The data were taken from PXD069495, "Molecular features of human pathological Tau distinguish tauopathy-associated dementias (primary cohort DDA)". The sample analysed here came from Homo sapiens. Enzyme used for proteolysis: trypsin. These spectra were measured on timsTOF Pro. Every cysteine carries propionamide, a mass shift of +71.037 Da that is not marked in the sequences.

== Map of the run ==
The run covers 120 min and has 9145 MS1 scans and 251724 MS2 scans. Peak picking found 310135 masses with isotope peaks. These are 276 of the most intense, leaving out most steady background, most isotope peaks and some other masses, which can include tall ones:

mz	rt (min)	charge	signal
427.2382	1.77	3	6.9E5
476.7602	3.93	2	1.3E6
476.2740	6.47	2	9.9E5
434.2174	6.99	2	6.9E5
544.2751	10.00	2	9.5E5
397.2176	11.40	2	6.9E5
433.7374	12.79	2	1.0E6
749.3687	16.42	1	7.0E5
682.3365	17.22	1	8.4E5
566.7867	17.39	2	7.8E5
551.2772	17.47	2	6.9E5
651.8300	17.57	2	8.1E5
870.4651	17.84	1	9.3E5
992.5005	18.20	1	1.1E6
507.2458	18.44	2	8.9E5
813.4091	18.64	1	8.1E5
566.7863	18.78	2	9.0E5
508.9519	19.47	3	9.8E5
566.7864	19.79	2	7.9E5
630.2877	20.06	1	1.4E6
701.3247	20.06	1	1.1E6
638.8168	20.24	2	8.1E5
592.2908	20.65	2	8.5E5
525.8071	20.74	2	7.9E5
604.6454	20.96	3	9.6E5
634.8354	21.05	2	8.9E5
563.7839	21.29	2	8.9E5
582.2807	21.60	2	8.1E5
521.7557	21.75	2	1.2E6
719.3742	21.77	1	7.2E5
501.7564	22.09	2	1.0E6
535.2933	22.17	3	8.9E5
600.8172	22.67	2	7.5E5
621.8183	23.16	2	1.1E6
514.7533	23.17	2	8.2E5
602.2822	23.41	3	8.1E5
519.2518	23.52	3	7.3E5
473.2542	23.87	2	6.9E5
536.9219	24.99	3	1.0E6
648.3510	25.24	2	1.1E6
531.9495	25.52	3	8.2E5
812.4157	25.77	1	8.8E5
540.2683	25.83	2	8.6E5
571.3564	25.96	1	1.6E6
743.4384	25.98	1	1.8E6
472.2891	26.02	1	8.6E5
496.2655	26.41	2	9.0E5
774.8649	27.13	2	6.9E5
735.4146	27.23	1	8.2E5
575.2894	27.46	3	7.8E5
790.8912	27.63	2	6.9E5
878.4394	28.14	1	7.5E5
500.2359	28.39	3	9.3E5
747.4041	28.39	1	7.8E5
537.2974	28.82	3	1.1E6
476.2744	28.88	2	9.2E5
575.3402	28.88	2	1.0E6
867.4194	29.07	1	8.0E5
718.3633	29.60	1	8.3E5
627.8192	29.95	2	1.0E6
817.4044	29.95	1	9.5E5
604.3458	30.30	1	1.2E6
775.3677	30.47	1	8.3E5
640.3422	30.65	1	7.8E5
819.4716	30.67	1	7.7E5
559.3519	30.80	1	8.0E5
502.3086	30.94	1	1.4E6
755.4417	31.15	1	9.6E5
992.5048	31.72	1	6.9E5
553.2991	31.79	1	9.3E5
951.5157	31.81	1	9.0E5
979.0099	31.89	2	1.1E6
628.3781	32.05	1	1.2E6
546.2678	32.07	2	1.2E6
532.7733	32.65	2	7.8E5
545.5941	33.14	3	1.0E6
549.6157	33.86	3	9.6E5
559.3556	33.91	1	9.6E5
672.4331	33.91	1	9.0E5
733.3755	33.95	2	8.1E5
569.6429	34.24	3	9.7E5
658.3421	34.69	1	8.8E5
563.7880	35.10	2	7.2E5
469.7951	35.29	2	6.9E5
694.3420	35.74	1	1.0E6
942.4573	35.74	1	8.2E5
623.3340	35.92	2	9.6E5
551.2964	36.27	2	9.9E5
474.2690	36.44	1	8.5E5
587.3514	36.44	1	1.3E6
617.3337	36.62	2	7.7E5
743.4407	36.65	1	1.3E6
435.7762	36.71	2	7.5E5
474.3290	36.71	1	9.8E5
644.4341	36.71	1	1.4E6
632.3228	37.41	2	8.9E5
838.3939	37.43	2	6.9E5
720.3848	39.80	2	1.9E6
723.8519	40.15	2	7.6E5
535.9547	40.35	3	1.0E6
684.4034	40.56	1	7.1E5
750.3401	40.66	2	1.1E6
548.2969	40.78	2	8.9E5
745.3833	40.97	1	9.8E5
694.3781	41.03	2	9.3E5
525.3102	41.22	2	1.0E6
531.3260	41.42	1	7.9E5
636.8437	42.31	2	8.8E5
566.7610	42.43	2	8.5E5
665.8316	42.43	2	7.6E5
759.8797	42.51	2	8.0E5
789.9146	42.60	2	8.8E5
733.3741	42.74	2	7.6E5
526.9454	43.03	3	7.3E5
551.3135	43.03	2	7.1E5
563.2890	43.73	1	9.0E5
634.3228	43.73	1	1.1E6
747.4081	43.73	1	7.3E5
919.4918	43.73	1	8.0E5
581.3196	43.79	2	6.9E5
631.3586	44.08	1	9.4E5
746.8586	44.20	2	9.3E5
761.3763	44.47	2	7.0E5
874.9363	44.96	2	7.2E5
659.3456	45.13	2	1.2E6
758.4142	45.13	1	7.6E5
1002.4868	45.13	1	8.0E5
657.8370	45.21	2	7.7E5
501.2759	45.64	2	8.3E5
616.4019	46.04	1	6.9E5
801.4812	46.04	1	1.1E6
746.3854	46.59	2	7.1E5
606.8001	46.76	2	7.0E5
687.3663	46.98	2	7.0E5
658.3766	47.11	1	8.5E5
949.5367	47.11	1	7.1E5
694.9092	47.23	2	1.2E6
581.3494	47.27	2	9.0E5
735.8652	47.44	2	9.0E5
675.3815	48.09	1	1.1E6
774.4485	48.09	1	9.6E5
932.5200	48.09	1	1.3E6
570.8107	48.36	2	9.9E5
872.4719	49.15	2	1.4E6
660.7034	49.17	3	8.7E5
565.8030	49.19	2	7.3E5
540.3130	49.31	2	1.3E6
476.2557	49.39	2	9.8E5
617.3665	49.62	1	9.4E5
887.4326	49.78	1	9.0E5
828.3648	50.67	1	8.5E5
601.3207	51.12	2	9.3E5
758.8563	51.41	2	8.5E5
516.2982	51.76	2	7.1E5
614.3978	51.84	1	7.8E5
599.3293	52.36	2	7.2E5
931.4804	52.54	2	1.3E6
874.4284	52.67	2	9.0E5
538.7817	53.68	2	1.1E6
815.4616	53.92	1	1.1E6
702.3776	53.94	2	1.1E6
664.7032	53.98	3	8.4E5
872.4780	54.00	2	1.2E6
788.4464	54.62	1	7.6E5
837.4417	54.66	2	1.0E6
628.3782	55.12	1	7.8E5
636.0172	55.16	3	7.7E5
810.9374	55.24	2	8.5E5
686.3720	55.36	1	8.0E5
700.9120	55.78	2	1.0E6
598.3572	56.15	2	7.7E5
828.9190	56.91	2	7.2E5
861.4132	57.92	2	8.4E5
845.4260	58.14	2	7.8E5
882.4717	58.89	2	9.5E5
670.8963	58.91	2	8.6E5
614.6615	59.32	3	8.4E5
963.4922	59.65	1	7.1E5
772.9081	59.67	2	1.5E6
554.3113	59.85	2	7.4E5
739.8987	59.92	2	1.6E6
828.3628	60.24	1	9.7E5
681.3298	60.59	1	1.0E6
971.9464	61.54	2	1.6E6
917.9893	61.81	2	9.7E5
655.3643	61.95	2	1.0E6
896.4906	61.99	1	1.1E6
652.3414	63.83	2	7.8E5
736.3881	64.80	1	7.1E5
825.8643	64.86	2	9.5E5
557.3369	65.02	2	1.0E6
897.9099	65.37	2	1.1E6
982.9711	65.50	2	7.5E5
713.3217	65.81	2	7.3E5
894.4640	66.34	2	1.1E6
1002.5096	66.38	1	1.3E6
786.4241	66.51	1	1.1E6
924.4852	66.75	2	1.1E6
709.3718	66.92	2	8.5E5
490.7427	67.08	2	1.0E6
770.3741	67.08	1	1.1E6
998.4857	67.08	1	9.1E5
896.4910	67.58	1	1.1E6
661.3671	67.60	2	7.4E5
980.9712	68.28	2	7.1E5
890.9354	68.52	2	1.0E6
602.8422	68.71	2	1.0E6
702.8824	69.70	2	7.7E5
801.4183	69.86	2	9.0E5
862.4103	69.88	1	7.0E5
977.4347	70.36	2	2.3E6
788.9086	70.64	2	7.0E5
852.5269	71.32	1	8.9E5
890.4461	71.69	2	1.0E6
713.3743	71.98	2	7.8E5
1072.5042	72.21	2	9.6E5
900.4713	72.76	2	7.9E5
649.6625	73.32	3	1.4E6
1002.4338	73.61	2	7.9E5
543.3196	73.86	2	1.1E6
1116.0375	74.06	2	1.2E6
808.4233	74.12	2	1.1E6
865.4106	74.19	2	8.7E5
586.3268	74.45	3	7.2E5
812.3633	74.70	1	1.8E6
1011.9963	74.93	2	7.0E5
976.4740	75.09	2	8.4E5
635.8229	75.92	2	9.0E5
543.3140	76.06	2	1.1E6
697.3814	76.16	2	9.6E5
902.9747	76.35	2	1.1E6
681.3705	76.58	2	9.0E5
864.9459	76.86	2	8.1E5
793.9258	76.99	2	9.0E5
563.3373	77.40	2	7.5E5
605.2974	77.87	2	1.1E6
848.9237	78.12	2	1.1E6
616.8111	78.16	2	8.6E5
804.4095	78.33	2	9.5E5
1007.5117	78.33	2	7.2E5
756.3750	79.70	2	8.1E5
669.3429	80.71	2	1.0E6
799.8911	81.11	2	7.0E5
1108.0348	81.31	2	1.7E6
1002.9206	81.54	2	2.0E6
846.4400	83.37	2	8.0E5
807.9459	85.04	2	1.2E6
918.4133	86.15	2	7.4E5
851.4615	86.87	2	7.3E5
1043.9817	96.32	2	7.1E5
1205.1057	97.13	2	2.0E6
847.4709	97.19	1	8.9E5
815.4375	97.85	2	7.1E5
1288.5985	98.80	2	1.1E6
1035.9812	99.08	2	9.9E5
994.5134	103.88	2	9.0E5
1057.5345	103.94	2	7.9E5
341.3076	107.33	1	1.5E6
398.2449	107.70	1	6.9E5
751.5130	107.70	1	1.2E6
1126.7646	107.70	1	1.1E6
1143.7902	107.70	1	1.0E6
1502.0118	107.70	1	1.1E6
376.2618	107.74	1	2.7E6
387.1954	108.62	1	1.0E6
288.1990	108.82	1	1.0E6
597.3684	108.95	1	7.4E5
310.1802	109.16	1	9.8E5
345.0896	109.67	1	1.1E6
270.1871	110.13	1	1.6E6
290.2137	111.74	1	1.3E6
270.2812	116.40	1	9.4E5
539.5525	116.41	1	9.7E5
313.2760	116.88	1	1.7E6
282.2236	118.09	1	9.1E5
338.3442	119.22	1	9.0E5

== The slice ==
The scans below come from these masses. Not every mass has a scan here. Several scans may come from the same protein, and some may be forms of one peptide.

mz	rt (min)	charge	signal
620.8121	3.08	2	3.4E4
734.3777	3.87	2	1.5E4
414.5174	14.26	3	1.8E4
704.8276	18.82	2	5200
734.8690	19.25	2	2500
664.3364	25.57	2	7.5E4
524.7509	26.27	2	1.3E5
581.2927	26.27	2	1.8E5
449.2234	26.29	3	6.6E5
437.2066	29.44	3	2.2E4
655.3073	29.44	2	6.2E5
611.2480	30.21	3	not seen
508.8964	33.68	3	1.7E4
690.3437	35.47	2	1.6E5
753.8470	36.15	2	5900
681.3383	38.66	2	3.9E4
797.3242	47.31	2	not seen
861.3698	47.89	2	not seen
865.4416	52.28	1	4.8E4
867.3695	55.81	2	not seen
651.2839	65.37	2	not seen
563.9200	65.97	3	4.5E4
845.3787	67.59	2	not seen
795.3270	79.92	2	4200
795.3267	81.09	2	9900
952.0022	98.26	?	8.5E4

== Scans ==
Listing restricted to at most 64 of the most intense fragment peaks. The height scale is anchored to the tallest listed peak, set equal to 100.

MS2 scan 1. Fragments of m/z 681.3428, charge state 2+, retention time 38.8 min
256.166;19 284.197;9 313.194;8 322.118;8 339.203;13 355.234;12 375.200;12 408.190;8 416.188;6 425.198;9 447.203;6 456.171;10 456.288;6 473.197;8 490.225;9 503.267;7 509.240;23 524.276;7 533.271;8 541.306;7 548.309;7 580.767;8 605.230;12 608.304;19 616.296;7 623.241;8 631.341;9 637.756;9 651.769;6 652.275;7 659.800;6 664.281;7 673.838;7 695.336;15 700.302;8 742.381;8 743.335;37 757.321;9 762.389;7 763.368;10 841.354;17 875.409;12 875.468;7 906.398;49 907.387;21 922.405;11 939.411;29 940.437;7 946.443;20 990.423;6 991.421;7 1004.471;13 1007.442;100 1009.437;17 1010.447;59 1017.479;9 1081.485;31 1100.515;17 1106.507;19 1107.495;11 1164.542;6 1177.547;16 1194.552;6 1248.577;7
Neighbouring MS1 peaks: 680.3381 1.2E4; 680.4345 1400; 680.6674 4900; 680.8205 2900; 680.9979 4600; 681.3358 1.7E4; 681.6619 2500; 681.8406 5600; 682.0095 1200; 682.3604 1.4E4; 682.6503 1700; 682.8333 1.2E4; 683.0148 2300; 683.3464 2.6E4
Proposed sequence: LAAVTYN[-17.0265]GVDNNK
How sure: 0.65
Could also be: anything else - 0.35
Annotated peaks:
256.166  b3
355.234  b4
375.200  y3
456.288  b5
473.197  y4-NH3
490.225  y4
580.767  y11-NH3^2
743.335  y7
906.398  y8
990.423  y9-NH3
991.421  y9-NH3+i
1007.442  y9
1106.507  y10
1177.547  y11
1248.577  y12

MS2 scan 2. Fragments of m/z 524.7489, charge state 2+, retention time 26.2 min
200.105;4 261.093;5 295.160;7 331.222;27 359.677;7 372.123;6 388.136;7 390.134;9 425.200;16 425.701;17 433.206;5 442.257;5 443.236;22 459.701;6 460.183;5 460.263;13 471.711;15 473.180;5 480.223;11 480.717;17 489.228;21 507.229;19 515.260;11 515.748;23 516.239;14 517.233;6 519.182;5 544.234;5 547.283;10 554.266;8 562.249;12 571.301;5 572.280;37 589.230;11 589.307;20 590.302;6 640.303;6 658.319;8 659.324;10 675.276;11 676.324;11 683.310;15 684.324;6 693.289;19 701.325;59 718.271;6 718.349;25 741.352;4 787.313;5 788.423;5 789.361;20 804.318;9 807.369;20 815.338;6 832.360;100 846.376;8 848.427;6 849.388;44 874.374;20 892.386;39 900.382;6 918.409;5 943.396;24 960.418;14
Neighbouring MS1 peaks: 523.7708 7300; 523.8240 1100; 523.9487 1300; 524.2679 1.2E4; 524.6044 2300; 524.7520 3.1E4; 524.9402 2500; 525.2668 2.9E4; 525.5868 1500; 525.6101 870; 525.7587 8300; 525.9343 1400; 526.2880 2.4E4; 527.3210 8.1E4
Proposed sequence: AQMEEERR
How sure: 0.99
Could also be: nothing close
Annotated peaks:
200.105  b2
261.093  internal ME
295.160  y4^2
331.222  y2
359.677  y5^2
372.123  internal MEE-H2O
388.136  internal EEE
390.134  internal MEE
425.200  y6^2
425.701  y6^2+i
442.257  y3-H2O
443.236  y3-NH3
460.183  b4
460.263  y3
480.223  y7-H2O^2
480.717  y7-NH3^2
489.228  y7^2
515.748  parent-H2O^2
516.239  parent-NH3^2
544.234  internal EEER
571.301  y4-H2O
572.280  y4-NH3
589.230  b5
589.307  y4
701.325  y5-NH3
718.271  b6
718.349  y5
832.360  y6-NH3
846.376  a7
849.388  y6
874.374  b7
960.418  y7-NH3

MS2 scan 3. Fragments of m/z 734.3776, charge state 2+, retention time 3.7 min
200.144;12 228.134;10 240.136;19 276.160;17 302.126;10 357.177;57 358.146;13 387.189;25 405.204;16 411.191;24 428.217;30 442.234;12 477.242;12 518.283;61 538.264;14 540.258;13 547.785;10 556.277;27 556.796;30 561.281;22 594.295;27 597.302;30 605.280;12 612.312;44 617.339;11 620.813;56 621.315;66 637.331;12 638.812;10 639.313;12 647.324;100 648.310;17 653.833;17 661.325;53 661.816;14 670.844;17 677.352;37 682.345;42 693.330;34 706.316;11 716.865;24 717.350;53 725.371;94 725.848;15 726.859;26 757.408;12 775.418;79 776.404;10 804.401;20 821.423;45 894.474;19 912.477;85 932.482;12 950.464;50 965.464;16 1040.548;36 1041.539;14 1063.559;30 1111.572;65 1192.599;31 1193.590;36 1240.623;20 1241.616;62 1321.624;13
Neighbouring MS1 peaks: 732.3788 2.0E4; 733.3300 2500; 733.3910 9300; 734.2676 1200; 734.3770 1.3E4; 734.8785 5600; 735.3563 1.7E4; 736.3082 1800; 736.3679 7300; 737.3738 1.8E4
Proposed sequence: NLEAQHKELEEK
How sure: 0.99
Could also be: nothing close
Annotated peaks:
228.134  b2
276.160  y2
357.177  b3
387.189  y3-H2O
405.204  y3
411.191  b4-NH3
428.217  b4
518.283  y4
538.264  b5-H2O
547.785  y9-NH3^2
556.277  b5
620.813  y10^2
621.315  y10^2+i
647.324  y5
661.325  b11^2
677.352  y11^2
693.330  b6
725.371  parent-H2O^2
725.848  parent-NH3^2
757.408  y6-H2O
775.418  y6
804.401  b7-NH3
821.423  b7
894.474  y7-H2O
912.477  y7
950.464  b8
1040.548  y8
1063.559  b9
1111.572  y9
1192.599  b10
1240.623  y10
1321.624  b11

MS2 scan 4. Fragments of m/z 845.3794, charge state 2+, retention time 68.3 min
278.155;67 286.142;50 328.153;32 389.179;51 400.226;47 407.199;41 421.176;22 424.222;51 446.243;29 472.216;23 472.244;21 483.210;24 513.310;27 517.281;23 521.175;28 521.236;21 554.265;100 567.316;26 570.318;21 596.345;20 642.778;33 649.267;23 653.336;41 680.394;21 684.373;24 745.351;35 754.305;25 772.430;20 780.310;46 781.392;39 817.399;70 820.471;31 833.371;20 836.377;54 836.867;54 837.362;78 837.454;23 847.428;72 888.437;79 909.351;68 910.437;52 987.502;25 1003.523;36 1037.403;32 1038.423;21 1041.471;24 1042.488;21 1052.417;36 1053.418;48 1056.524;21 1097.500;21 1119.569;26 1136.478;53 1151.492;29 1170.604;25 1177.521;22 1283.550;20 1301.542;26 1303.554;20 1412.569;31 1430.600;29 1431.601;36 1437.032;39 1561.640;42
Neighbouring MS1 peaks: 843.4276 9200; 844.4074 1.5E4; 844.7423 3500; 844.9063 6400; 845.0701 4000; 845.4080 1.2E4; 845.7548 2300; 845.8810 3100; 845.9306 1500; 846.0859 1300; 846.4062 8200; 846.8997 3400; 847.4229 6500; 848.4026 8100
Proposed sequence: KMEMEMEQVFEMK
How sure: 0.99
Could also be: nothing close
Annotated peaks:
278.155  y2
389.179  b3
407.199  y3
521.175  internal MEME
521.236  y8^2
554.265  y4
642.778  y10-NH3^2
649.267  b5
653.336  y5
780.310  b6
781.392  y6
836.377  parent-H2O^2
836.867  parent-NH3^2
837.362  parent-NH3^2+i
909.351  b7
910.437  y7
1037.403  b8
1041.471  y8
1136.478  b9
1283.550  b10
1301.542  y10
1412.569  b11
1430.600  y11
1431.601  y11+i
1561.640  y12

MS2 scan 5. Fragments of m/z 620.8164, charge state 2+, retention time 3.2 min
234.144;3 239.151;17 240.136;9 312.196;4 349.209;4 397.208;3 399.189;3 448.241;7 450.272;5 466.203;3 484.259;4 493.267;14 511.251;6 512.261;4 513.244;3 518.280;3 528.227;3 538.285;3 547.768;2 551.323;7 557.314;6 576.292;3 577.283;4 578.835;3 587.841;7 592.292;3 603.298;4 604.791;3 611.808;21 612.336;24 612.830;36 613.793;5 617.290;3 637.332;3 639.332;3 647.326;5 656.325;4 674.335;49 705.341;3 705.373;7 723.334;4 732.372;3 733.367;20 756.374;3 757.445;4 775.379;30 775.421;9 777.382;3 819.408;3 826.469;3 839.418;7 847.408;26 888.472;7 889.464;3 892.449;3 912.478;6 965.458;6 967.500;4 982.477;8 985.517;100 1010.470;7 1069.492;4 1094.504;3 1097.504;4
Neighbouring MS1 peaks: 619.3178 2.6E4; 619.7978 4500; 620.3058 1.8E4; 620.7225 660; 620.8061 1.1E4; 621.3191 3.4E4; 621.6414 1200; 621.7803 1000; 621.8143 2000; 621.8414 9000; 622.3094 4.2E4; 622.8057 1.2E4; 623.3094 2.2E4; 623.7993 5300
Relative to scan 3, the neutral mass is about 227.12 Da lighter. Shared peaks include scan 3's y4, y5, y6 and y7. Shifted by that mass, divided by the ion's charge: that scan's b6 to 466.203 (b4 here), b8 to 723.334 (b6 here), b10 to 965.458 (b8 here), b11 to 1094.504 (b9 here), b11^2 to 547.768 (b9^2 here).
Proposed sequence: EAQHKELEEK
How sure: 0.85
Could also be: anything else - 0.15
Annotated peaks:
466.203  b4
512.261  y8-NH3^2
518.280  y4
547.768  b9^2
576.292  b5-H2O
577.283  b5-NH3
611.808  parent-H2O^2
647.326  y5
705.341  b6-H2O
723.334  b6
775.421  y6
819.408  b7-NH3
912.478  y7
965.458  b8
1094.504  b9

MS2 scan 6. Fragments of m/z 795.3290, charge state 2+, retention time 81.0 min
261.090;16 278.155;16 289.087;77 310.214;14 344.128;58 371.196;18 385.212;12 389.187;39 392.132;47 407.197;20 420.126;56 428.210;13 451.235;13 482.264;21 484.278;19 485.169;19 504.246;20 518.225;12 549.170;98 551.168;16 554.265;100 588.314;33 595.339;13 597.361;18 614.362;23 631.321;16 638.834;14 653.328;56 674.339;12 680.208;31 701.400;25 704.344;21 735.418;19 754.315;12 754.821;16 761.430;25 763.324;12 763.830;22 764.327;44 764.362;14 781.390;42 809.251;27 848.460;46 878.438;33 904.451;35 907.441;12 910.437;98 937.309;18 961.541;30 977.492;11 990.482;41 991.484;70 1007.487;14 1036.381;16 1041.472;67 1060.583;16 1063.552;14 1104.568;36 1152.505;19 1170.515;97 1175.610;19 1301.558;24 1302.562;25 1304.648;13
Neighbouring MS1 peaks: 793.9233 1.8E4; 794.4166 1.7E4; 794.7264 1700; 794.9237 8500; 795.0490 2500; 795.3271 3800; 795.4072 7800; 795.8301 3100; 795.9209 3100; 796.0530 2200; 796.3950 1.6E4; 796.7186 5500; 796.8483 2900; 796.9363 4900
Compared with scan 4, this peptide measures about 100.10 Da lighter. Recurring here: scan 4's y2, y3, y4, y5, y6, y7, y8 and y10. Moved by the same mass: that scan's b3 to 289.087 (b2 here), b5 to 549.170 (b4 here), b6 to 680.208 (b5 here), b7 to 809.251 (b6 here), b8 to 937.309 (b7 here).
Proposed sequence: [+27.9949]-MEMEMEQVFEMK
How sure: 0.90
Could also be: nothing close
Annotated peaks:
261.090  a2
278.155  y2
289.087  b2
389.187  y3-H2O
392.132  a3
407.197  y3
420.126  b3
504.246  internal EQVF
549.170  b4
554.265  y4
653.328  y5
680.208  b5
764.362  y6-NH3
781.390  y6
809.251  b6
910.437  y7
937.309  b7
1036.381  b8
1041.472  y8
1152.505  y9-H2O
1170.515  y9
1301.558  y10
1302.562  y10+i

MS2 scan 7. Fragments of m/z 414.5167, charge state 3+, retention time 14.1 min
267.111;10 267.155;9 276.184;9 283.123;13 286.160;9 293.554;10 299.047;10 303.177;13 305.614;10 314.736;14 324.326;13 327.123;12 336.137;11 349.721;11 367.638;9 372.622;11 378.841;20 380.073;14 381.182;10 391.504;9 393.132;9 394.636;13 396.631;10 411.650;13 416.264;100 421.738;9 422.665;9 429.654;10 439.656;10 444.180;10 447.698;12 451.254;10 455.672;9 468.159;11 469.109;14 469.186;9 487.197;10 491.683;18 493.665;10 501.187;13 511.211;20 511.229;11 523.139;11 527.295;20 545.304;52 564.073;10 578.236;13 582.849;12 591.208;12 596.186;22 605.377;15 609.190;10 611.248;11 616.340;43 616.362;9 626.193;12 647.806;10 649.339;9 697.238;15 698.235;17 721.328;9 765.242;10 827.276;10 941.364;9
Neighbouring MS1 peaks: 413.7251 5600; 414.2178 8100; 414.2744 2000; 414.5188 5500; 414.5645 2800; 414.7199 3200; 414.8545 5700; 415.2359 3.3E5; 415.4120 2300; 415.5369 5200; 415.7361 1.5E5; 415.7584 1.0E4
Proposed sequence: LKDSEAELQR, carrying an iron(III) ion in place of three protons (+52.911 Da) at an undetermined site
How sure: 0.40
Could also be: anything else - 0.60
Annotated peaks:
303.177  y2
416.264  y3
491.683  y8-H2O^2
527.295  y4-H2O
545.304  y4
616.340  y5
626.193  b5
697.238  b6

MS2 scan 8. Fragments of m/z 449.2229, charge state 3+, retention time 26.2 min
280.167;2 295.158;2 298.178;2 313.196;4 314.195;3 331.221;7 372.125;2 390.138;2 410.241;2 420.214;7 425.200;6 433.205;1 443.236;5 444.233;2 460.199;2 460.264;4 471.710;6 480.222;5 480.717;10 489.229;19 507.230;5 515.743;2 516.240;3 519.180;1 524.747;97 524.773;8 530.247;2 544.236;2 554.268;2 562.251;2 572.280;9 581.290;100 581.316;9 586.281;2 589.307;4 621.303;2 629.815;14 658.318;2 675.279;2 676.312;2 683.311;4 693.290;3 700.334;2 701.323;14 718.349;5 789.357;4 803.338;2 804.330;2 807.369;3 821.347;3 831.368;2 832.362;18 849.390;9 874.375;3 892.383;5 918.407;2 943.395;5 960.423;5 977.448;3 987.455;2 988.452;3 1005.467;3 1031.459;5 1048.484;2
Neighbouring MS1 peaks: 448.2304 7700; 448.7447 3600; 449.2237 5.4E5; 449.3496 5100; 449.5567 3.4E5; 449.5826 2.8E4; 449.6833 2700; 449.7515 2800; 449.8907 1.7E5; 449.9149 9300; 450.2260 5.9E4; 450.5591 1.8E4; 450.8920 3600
Against scan 2, this peptide measures about 297.16 Da heavier. The two peak together, so the shorter may have broken off the longer in the ion source. Shared peaks include scan 2's y2, y3, y4, y4^2, y5, y6, y6^2 and y7^2.
Proposed sequence: SPLAQMEEERR
How sure: 0.99
Could also be: nothing close
Annotated peaks:
280.167  b3-H2O
295.158  y4^2
298.178  b3
314.195  y2-NH3
331.221  y2
410.241  internal PLAQ
420.214  y10^3
425.200  y6^2
443.236  y3-NH3
460.264  y3
480.222  y7-H2O^2
480.717  y7-NH3^2
489.229  y7^2
515.743  y8-H2O^2
516.240  y8-NH3^2
519.180  internal MEEE
524.747  y8^2
544.236  internal EEER
572.280  y4-NH3
581.290  y9^2
586.281  b10^2
589.307  y4
621.303  y10-NH3^2
629.815  y10^2
700.334  y5-H2O
701.323  y5-NH3
718.349  y5
832.362  y6-NH3
849.390  y6
960.423  y7-NH3
977.448  y7
1031.459  y8-NH3
1048.484  y8

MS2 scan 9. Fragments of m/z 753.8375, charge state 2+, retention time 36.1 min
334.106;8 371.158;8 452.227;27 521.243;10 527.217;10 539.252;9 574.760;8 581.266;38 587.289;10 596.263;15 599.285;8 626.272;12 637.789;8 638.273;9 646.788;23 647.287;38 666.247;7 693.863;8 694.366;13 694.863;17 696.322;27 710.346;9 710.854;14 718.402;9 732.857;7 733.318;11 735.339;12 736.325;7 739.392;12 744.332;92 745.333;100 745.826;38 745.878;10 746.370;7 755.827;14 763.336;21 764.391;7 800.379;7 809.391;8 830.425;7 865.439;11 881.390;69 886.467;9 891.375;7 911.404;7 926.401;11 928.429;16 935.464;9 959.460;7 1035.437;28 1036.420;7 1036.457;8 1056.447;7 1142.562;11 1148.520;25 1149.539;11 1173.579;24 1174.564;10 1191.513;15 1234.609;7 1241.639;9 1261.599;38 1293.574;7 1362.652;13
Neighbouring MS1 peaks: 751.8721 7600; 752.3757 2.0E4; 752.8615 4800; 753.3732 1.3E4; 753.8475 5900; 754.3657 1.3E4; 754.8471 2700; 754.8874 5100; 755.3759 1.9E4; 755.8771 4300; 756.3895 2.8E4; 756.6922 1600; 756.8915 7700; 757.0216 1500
Proposed sequence: DVTN[-17.0265]NVHYENYR
How sure: 0.35
Could also be: DVTNN[-17.0265]VHYENYR - 0.35; anything else - 0.30
Annotated peaks (best match):
452.227  y3
527.217  b5
581.266  y4
596.263  y9^2
626.272  b6
637.789  y10-H2O^2
638.273  y10-NH3^2
646.788  y10^2
696.322  y11^2
735.339  a7
744.332  y5
763.336  b7
881.390  y6
926.401  b8
1191.513  y9

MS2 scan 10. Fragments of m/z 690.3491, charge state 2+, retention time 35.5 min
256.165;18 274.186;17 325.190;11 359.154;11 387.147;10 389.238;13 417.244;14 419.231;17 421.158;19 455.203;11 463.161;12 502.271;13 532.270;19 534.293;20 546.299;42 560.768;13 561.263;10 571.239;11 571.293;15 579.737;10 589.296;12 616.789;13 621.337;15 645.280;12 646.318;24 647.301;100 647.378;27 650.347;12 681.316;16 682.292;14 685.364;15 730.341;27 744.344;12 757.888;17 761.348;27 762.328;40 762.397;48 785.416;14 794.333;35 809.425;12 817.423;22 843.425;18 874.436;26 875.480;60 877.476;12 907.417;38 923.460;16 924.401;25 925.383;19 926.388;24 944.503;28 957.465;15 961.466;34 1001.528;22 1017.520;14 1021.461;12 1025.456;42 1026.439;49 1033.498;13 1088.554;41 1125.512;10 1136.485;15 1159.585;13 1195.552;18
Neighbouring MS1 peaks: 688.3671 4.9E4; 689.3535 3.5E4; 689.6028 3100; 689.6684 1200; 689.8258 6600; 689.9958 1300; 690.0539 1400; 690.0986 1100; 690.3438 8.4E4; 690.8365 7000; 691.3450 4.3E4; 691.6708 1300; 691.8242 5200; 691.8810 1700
Proposed sequence: LAAVTYNGVDNN[+0.9840]K
How sure: 0.40
Could also be: LAAVTYN[+0.9840]GVDNNK - 0.35; LAAVTYNGVDN[+0.9840]NK - 0.20
Annotated peaks (best match):
256.165  b3
359.154  y3-NH3
647.301  y6
761.348  y7
924.401  y8
1025.456  y9
1195.552  y11

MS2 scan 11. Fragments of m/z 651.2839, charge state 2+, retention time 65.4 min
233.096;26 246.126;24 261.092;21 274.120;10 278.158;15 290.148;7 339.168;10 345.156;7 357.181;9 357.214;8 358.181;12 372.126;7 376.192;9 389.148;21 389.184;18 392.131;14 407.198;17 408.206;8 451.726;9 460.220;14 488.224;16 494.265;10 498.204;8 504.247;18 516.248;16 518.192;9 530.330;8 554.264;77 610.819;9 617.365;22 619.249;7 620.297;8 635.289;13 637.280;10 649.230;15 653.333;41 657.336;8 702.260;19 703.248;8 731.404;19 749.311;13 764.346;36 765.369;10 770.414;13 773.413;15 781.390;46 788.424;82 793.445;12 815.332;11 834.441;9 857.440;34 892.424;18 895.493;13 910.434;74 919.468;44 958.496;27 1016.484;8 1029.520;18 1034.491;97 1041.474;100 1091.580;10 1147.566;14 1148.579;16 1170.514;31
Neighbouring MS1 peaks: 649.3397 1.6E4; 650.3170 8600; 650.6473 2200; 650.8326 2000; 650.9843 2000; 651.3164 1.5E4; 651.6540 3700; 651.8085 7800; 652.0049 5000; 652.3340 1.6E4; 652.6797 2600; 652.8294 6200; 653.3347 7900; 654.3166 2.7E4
Compared with scan 4, this peptide measures about 388.19 Da lighter. Shared peaks include scan 4's y2, y3, y4, y5, y6, y7 and y8.
Proposed sequence: MEMEQVFEMK
How sure: 0.99
Could also be: nothing close
Annotated peaks:
233.096  a2
261.092  b2
278.158  y2
389.148  internal MEQ
389.184  y3-H2O
392.131  b3
407.198  y3
504.247  internal EQVF
518.192  internal EMEQ
554.264  y4
649.230  b5
653.333  y5
781.390  y6
892.424  y7-H2O
910.434  y7
1041.474  y8
1170.514  y9

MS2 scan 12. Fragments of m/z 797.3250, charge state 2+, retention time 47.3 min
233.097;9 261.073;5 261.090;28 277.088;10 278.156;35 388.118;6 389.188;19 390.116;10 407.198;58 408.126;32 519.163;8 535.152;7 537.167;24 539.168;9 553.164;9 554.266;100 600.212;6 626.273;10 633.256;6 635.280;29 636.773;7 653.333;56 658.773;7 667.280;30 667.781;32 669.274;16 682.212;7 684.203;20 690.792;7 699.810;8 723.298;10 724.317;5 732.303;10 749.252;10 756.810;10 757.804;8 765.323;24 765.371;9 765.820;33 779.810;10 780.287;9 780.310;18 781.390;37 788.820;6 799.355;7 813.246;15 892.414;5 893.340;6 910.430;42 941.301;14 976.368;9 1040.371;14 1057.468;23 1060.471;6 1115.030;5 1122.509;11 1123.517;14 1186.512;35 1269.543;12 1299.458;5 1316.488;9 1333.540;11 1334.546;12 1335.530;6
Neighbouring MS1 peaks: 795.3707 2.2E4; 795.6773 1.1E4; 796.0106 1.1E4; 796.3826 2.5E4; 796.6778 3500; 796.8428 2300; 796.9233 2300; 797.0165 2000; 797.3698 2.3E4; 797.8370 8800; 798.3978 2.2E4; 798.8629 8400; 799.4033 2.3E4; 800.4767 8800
Relative to scan 6, the neutral mass is about 3.99 Da heavier. The peaks in common include that scan's y2, y3, y4, y5, y6 and y7. Moved by the same mass: that scan's b5 to 684.203, b6 to 813.246, b7 to 941.301, b8 to 1040.371.
Proposed sequence: MEM[+15.9949]EM[+15.9949]EQVFEMK
How sure: 0.98
Could also be: nothing close
Annotated peaks:
233.097  a2
261.090  b2
278.156  y2
389.188  y3-H2O
390.116  b3-H2O
407.198  y3
408.126  b3
519.163  b4-H2O
537.167  b4
553.164  internal EM[+15.9949]EM[+15.9949]
554.266  y4
635.280  y10-CH4SO^2
653.333  y5
667.280  y10^2
667.781  y10^2+i
684.203  b5
749.252  b6-CH4SO
765.323  parent-CH4SO^2
765.820  parent-CH4SO^2+i
781.390  y6
813.246  b6
892.414  y7-H2O
910.430  y7
941.301  b7
976.368  b8-CH4SO
1040.371  b8
1057.468  y8
1122.509  y9-CH4SO
1123.517  y9-CH4SO+i
1186.512  y9
1269.543  y10-CH4SO
1299.458  b10-NH3
1316.488  b10
1333.540  y10
1334.546  y10+i

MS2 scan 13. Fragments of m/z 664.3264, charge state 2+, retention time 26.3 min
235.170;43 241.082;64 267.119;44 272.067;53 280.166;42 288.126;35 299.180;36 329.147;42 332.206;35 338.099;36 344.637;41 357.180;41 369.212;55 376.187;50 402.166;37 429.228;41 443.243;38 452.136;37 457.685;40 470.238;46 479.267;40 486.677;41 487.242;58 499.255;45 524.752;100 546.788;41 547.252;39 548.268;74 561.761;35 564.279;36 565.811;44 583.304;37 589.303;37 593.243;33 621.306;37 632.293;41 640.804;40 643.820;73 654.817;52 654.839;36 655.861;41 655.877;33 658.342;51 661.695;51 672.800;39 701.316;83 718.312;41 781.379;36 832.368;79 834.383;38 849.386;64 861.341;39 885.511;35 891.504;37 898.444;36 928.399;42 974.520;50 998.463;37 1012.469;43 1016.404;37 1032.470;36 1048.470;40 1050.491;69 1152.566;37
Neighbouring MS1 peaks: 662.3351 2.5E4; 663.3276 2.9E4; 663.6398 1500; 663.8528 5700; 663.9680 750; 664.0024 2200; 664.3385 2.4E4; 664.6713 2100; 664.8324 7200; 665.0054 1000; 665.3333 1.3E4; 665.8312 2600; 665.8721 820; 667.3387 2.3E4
Proposed sequence: not identified

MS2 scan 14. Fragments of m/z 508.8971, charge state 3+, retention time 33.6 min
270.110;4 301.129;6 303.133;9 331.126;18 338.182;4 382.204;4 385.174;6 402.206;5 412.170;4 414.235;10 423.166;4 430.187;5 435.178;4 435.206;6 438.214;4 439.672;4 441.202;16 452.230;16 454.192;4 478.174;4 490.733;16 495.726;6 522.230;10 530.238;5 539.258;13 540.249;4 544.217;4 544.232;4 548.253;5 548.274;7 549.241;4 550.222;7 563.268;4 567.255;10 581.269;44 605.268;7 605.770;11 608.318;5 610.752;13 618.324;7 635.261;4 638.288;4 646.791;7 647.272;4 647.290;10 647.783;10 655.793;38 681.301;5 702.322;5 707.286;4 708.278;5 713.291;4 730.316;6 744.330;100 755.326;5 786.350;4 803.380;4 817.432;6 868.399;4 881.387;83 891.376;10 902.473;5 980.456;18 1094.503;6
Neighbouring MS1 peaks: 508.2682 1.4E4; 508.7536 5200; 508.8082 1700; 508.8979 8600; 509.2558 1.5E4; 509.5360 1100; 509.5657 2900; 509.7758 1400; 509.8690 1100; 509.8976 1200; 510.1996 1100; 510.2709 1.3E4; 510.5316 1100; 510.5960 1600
Proposed sequence: DVTNN[+0.9840]VHYENYR
How sure: 0.55
Could also be: DVTN[+0.9840]NVHYENYR - 0.40
Annotated peaks (best match):
301.129  internal HY
331.126  internal TNN[+0.9840]
338.182  y2
430.187  b4
435.206  y3-NH3
441.202  y6^2
452.230  y3
490.733  y7^2
544.217  internal HYEN
548.253  y8^2
563.268  y4-H2O
581.269  y4
605.268  y9^2
605.770  y9^2+i
646.791  y10-H2O^2
647.272  y10-NH3^2
647.290  y10-H2O^2+i
655.793  y10^2
744.330  y5
881.387  y6
980.456  y7

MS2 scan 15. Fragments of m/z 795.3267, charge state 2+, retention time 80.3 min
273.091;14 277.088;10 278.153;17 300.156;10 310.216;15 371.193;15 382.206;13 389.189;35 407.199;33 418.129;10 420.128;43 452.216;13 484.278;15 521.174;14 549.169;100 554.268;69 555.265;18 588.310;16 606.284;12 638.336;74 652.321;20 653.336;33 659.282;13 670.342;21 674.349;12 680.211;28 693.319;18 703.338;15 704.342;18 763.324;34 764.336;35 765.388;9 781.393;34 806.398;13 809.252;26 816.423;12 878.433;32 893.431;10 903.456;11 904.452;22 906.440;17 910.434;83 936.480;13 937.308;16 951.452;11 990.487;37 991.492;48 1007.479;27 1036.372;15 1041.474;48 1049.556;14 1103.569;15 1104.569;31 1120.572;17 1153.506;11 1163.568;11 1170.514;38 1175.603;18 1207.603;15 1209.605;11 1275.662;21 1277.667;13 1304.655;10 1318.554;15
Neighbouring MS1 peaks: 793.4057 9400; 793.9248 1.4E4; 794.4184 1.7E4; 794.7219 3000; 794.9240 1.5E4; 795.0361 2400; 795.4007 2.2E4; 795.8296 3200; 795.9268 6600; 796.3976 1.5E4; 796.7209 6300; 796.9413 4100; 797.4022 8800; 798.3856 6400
The same precursor as scan 6. Recurring here: that scan's y2, y3, y4, y5, y6, y7, y8 and y9.
Proposed sequence: [+27.9949]-MEMEMEQVFEMK
How sure: 0.90
Could also be: nothing close
Annotated peaks:
278.153  y2
389.189  y3-H2O
407.199  y3
420.128  b3
521.174  a4
549.169  b4
554.268  y4
653.336  y5
680.211  b5
781.393  y6
809.252  b6
910.434  y7
937.308  b7
1036.372  b8
1041.474  y8
1153.506  y9-NH3
1170.514  y9

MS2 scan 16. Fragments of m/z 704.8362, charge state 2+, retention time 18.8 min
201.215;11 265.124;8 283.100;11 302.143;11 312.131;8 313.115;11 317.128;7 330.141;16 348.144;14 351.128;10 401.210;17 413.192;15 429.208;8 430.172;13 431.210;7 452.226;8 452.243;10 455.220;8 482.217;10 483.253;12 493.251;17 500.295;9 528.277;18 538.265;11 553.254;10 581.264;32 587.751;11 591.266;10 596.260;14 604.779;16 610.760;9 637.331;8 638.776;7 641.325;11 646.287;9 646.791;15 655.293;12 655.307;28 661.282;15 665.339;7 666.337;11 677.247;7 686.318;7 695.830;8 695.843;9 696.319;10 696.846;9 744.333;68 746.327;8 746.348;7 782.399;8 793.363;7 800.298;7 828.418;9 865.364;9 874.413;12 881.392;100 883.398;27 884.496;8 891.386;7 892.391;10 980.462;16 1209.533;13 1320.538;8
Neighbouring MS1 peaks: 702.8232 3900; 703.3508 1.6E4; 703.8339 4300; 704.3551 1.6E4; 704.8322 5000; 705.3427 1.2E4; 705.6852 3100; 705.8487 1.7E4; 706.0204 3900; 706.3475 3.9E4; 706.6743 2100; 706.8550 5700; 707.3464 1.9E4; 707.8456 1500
Proposed sequence: VTNNVHYENYR
How sure: 0.99
Could also be: nothing close
Annotated peaks:
312.131  internal TNN-H2O
330.141  internal TNN
429.208  b4
430.172  internal HYE
452.226  y3
482.217  y7-NH3^2
528.277  b5
581.264  y4
596.260  y9-NH3^2
604.779  y9^2
646.287  y10-H2O^2
646.791  y10-NH3^2
655.293  y10^2
665.339  b6
695.830  parent-H2O^2
696.319  parent-NH3^2
744.333  y5
881.392  y6
980.462  y7

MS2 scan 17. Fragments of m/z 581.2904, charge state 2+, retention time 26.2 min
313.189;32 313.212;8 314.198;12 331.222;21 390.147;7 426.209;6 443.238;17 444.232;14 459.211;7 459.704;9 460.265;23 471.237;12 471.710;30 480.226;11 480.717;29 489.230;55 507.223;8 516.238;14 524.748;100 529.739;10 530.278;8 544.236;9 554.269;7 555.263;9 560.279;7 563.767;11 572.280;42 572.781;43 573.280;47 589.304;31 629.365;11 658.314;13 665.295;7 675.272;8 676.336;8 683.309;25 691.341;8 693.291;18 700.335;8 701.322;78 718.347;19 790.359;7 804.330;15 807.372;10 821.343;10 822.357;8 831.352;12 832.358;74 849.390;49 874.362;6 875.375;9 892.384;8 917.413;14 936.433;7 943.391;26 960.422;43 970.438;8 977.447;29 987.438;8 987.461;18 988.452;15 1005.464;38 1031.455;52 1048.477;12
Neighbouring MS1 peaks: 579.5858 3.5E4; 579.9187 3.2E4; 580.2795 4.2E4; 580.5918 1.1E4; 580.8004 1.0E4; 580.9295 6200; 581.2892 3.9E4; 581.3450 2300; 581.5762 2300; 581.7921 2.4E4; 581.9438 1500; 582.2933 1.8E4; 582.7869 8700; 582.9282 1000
Against scan 2, the neutral mass is about 113.08 Da heavier. The two peak together, so the shorter may have broken off the longer in the ion source. Recurring here: scan 2's y2, y3, y4, y5, y6 and y7^2. Shifted by that mass: scan 2's b2 to 313.189 (b3 here), b4 to 573.280 (b5 here), b6 to 831.352 (b7 here), b7 to 987.461 (b8 here).
Proposed sequence: LAQMEEERR
How sure: 0.99
Could also be: nothing close
Annotated peaks:
313.189  b3
313.212  y2-H2O
314.198  y2-NH3
331.222  y2
426.209  b4-H2O
443.238  y3-NH3
444.232  b4
460.265  y3
480.226  y7-H2O^2
480.717  y7-NH3^2
489.230  y7^2
516.238  y8-NH3^2
524.748  y8^2
544.236  internal EEER
555.263  b5-H2O
572.280  parent-H2O^2
572.781  parent-NH3^2
573.280  b5
589.304  y4
700.335  y5-H2O
701.322  y5-NH3
718.347  y5
831.352  b7
832.358  y6-NH3
849.390  y6
960.422  y7-NH3
970.438  b8-NH3
977.447  y7
987.461  b8
1031.455  y8-NH3
1048.477  y8

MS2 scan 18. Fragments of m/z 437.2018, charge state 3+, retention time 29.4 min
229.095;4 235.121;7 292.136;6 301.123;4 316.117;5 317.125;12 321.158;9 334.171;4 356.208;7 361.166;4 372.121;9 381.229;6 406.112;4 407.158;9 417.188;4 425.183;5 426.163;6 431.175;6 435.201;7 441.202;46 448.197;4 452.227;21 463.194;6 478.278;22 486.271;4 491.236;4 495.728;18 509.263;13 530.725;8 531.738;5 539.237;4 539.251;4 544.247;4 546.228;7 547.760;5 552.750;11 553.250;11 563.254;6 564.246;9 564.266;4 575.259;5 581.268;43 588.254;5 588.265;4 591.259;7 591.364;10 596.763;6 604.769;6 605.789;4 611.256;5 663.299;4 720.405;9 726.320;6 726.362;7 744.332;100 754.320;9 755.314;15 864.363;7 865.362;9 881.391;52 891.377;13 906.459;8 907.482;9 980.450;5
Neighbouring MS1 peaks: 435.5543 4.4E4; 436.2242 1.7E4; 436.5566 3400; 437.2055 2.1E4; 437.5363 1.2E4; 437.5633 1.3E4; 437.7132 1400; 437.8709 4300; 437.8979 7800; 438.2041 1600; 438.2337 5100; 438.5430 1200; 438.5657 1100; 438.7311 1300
Relative to scan 16, the neutral mass is about 99.07 Da lighter. Shared peaks include scan 16's y3, y4, y5, y6, y7 and y9^2.
Proposed sequence: TNNVHYENYR
How sure: 0.99
Could also be: nothing close
Annotated peaks:
229.095  internal NN
321.158  y2-NH3
407.158  internal YEN
435.201  y3-NH3
441.202  y6^2
452.227  y3
539.237  y8-NH3^2
547.760  y8^2
563.254  y4-H2O
564.246  y4-NH3
581.268  y4
604.769  y9^2
726.320  y5-H2O
744.332  y5
864.363  y6-NH3
881.391  y6
980.450  y7

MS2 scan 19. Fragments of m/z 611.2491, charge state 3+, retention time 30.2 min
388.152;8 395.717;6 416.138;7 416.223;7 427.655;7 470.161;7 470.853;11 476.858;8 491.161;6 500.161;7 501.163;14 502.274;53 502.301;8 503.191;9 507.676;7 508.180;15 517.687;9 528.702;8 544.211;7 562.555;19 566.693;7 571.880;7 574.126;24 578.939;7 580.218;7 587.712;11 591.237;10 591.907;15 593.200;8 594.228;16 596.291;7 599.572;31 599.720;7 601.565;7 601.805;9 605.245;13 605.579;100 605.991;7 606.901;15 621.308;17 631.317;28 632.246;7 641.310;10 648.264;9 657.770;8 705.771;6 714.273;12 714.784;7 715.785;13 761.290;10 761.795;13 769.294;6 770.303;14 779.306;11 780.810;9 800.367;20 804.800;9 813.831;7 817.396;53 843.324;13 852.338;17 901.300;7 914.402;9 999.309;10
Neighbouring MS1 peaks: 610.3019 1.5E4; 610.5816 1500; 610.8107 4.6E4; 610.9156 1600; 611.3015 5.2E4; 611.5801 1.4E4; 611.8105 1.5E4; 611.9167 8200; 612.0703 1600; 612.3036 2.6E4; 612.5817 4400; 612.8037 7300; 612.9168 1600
Proposed sequence: QFEDEKANWEAQQR with an iron(III) ion in place of three protons (+52.911 Da); the site is not settled
How sure: 0.40
Could also be: anything else - 0.60
Annotated peaks:
388.152  b3-NH3
502.274  y4
605.245  parent-H2O^3
621.308  y10-H2O^2
631.317  y5
705.771  y11-NH3^2
714.273  y11^2
800.367  y6-NH3
817.396  y6
843.324  y13-H2O^2
852.338  y13^2
901.300  b7

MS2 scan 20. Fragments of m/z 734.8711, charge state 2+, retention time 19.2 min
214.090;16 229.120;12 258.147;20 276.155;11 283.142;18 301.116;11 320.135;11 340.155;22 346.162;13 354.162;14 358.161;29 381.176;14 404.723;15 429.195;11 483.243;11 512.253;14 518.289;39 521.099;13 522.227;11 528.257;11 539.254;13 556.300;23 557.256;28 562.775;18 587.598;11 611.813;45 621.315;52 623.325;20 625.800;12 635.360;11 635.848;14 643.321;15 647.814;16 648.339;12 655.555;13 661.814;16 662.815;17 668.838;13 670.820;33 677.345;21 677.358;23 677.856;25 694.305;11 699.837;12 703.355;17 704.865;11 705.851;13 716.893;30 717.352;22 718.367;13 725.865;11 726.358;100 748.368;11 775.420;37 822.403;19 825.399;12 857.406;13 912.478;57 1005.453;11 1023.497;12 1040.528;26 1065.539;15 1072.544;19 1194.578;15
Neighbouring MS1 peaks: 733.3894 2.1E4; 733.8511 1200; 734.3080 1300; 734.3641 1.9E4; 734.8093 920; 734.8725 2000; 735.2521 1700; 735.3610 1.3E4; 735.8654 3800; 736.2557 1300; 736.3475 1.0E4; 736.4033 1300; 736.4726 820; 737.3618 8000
Compared with scan 3, this peptide measures about 0.99 Da heavier. Shared peaks include that scan's y2, y4, y6, y7, y8 and y11^2. Shifted by that mass: scan 3's b2 to 229.120, b3 to 358.161, b4 to 429.195, b5 to 557.256, b6 to 694.305.
Proposed sequence: N[+0.9840]LEAQHKELEEK
How sure: 0.99
Could also be: nothing close
Annotated peaks:
229.120  b2
258.147  y2-H2O
276.155  y2
340.155  b3-H2O
358.161  b3
429.195  b4
512.253  y8-NH3^2
518.289  y4
539.254  b5-H2O
556.300  y9^2
557.256  b5
611.813  y10-H2O^2
661.814  b11^2
668.838  y11-NH3^2
677.358  y11^2
677.856  y11^2+i
694.305  b6
725.865  parent-H2O^2
726.358  parent-NH3^2
775.420  y6
822.403  b7
912.478  y7
1023.497  y8-NH3
1040.528  y8

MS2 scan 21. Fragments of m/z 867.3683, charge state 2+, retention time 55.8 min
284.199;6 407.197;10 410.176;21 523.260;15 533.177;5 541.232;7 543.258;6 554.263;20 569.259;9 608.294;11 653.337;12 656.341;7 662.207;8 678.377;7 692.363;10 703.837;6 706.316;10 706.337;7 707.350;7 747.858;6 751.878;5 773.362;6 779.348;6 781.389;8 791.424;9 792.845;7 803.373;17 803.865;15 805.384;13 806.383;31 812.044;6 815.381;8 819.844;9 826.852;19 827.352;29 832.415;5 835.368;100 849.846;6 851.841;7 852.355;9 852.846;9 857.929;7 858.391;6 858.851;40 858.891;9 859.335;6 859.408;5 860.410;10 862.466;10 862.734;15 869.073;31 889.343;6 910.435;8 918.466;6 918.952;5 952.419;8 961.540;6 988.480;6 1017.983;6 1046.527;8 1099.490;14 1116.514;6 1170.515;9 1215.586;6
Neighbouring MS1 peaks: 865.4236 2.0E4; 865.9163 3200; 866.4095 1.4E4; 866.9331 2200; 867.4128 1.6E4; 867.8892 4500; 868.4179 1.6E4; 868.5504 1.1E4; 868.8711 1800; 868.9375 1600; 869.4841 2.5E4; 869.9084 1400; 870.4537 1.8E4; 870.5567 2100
Proposed sequence: K[+27.9949]M[+15.9949]EMEMEQVFEMK
How sure: 0.25
Could also be: [+27.9949]-KMEM[+15.9949]EMEQVFEMK - 0.10; anything else - 0.65
Annotated peaks (best match):
407.197  y3
554.263  y4
653.337  y5
781.389  y6
835.368  parent-CH4SO^2
858.851  parent-NH3^2
889.343  b7-CH4SO
910.435  y7
1170.515  y9

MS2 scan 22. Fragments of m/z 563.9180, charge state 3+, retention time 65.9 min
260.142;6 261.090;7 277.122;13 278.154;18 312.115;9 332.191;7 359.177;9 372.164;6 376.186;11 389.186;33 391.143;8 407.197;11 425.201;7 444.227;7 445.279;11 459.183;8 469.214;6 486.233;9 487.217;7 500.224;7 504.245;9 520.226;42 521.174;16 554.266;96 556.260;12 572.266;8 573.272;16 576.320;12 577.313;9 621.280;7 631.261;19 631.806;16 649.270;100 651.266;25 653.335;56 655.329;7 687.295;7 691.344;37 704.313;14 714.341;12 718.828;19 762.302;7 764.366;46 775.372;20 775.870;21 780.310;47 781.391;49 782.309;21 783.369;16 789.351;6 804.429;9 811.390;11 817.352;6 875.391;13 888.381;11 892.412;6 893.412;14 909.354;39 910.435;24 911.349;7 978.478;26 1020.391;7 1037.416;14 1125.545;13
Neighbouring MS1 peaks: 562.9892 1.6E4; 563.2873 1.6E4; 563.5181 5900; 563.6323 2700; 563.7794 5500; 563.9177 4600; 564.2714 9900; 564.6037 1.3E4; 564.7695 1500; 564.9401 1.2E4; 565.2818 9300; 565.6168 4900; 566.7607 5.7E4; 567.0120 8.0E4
The same neutral mass as scan 4, in a different charge state, but 2 min earlier. Recurring here: that scan's b7, b8, y2, y3, y4, y5, y6 and y7.
Proposed sequence: KMEMEMEQVFEMK
How sure: 0.99
Could also be: nothing close
Annotated peaks:
260.142  b2
261.090  internal ME
278.154  y2
376.186  internal VFE
389.186  b3
407.197  y3
504.245  internal EQVF
520.226  b4
521.174  internal MEME
554.266  y4
631.261  b5-H2O
649.270  b5
653.335  y5
762.302  b6-H2O
764.366  y6-NH3
780.310  b6
781.391  y6
893.412  y7-NH3
909.354  b7
910.435  y7
1020.391  b8-NH3
1037.416  b8
Likely interfering peptide: AALCHFCIDMLNAK/3 at m/z 564.61, with y3 332.191, y4 445.279, y5 576.320, y6 691.344, b6 714.341, y7 804.429, b7 888.381, y8 978.478, y9 1125.545

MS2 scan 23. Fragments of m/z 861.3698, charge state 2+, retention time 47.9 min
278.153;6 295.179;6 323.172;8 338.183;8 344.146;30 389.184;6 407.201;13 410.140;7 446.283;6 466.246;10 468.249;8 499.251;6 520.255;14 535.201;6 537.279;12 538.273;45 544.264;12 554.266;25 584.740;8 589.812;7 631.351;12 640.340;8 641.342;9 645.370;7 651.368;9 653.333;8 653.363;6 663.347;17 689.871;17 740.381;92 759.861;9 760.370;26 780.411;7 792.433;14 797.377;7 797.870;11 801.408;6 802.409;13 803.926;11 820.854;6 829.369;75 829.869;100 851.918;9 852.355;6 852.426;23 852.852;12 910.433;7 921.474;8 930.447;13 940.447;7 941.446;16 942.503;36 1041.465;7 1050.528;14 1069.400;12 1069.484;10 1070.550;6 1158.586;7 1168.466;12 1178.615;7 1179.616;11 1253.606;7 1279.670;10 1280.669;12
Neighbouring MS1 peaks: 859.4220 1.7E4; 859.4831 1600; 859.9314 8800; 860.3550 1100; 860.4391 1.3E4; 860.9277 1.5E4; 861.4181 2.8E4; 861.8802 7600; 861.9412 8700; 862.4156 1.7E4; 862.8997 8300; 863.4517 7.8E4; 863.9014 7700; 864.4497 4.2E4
Compared with scan 4, the neutral mass is about 31.98 Da heavier. The peaks in common include scan 4's b3, y2, y3, y4, y5 and y7. Shifted by that mass: that scan's b8 to 1069.400, b9 to 1168.466.
Proposed sequence: KMEM[+15.9949]EM[+15.9949]EQVFEMK
How sure: 0.60
Could also be: KM[+15.9949]EM[+15.9949]EMEQVFEMK - 0.25; anything else - 0.15
Annotated peaks (best match):
278.153  y2
389.184  b3
407.201  y3
535.201  b8^2
554.266  y4
584.740  b9^2
653.333  y5
829.369  parent-CH4SO^2
829.869  parent-CH4SO^2+i
852.355  parent-H2O^2
852.852  parent-NH3^2
910.433  y7
1069.400  b8
1168.466  b9

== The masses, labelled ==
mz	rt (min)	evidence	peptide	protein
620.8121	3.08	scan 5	EAQHKELEEK	SEPTIN7
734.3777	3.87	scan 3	NLEAQHKELEEK	SEPTIN7
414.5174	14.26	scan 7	LKDSEAELQR, carrying an iron(III) ion in place of three protons (+52.911 Da) at an undetermined site (only a guess)	SEPTIN7, if the peptide is right
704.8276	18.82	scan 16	VTNNVHYENYR	SEPTIN7
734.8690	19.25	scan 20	N[+0.9840]LEAQHKELEEK	SEPTIN7
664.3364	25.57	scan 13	no label	-
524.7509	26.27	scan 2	AQMEEERR	SEPTIN7
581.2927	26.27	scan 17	LAQMEEERR	SEPTIN7
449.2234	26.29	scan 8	SPLAQMEEERR	SEPTIN7
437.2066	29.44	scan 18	TNNVHYENYR	SEPTIN7
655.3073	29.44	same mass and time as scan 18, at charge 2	TNNVHYENYR	SEPTIN7
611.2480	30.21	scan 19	QFEDEKANWEAQQR + an iron(III) ion in place of three protons (+52.911 Da) (site open) (only a guess)	SEPTIN7, if the peptide is right
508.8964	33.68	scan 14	DVTNN[+0.9840]VHYENYR (site uncertain)	SEPTIN7
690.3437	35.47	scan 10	LAAVTYNGVDNN[+0.9840]K (site uncertain)	SEPTIN7
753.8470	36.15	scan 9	DVTN[-17.0265]NVHYENYR (only a guess)	SEPTIN7, if the peptide is right
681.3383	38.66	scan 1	LAAVTYN[-17.0265]GVDNNK (uncertain)	SEPTIN7, if the peptide is right
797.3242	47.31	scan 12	MEM[+15.9949]EM[+15.9949]EQVFEMK	SEPTIN7
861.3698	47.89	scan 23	KMEM[+15.9949]EM[+15.9949]EQVFEMK (site uncertain)	SEPTIN7
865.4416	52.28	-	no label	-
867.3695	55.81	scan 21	K[+27.9949]M[+15.9949]EMEMEQVFEMK (only a guess)	SEPTIN7, if the peptide is right
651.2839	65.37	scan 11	MEMEQVFEMK	SEPTIN7
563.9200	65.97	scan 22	KMEMEMEQVFEMK	SEPTIN7
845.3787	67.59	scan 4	KMEMEMEQVFEMK	SEPTIN7
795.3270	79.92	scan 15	[+27.9949]-MEMEMEQVFEMK	SEPTIN7
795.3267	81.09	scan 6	[+27.9949]-MEMEMEQVFEMK	SEPTIN7
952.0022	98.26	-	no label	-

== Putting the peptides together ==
- Scans 2, 3, 4, 5, 6, 8, 10, 11, 12, 14, 15, 16, 17, 18, 20, 22 and 23: 12 peptides of Septin-7 (SEPTIN7, Q16181). These scans cover residues 299-310, 314-326, 334-344, 352-364 and 389-400 of its 437 residues. Scans 1, 7, 9, 19 and 21 may belong here too.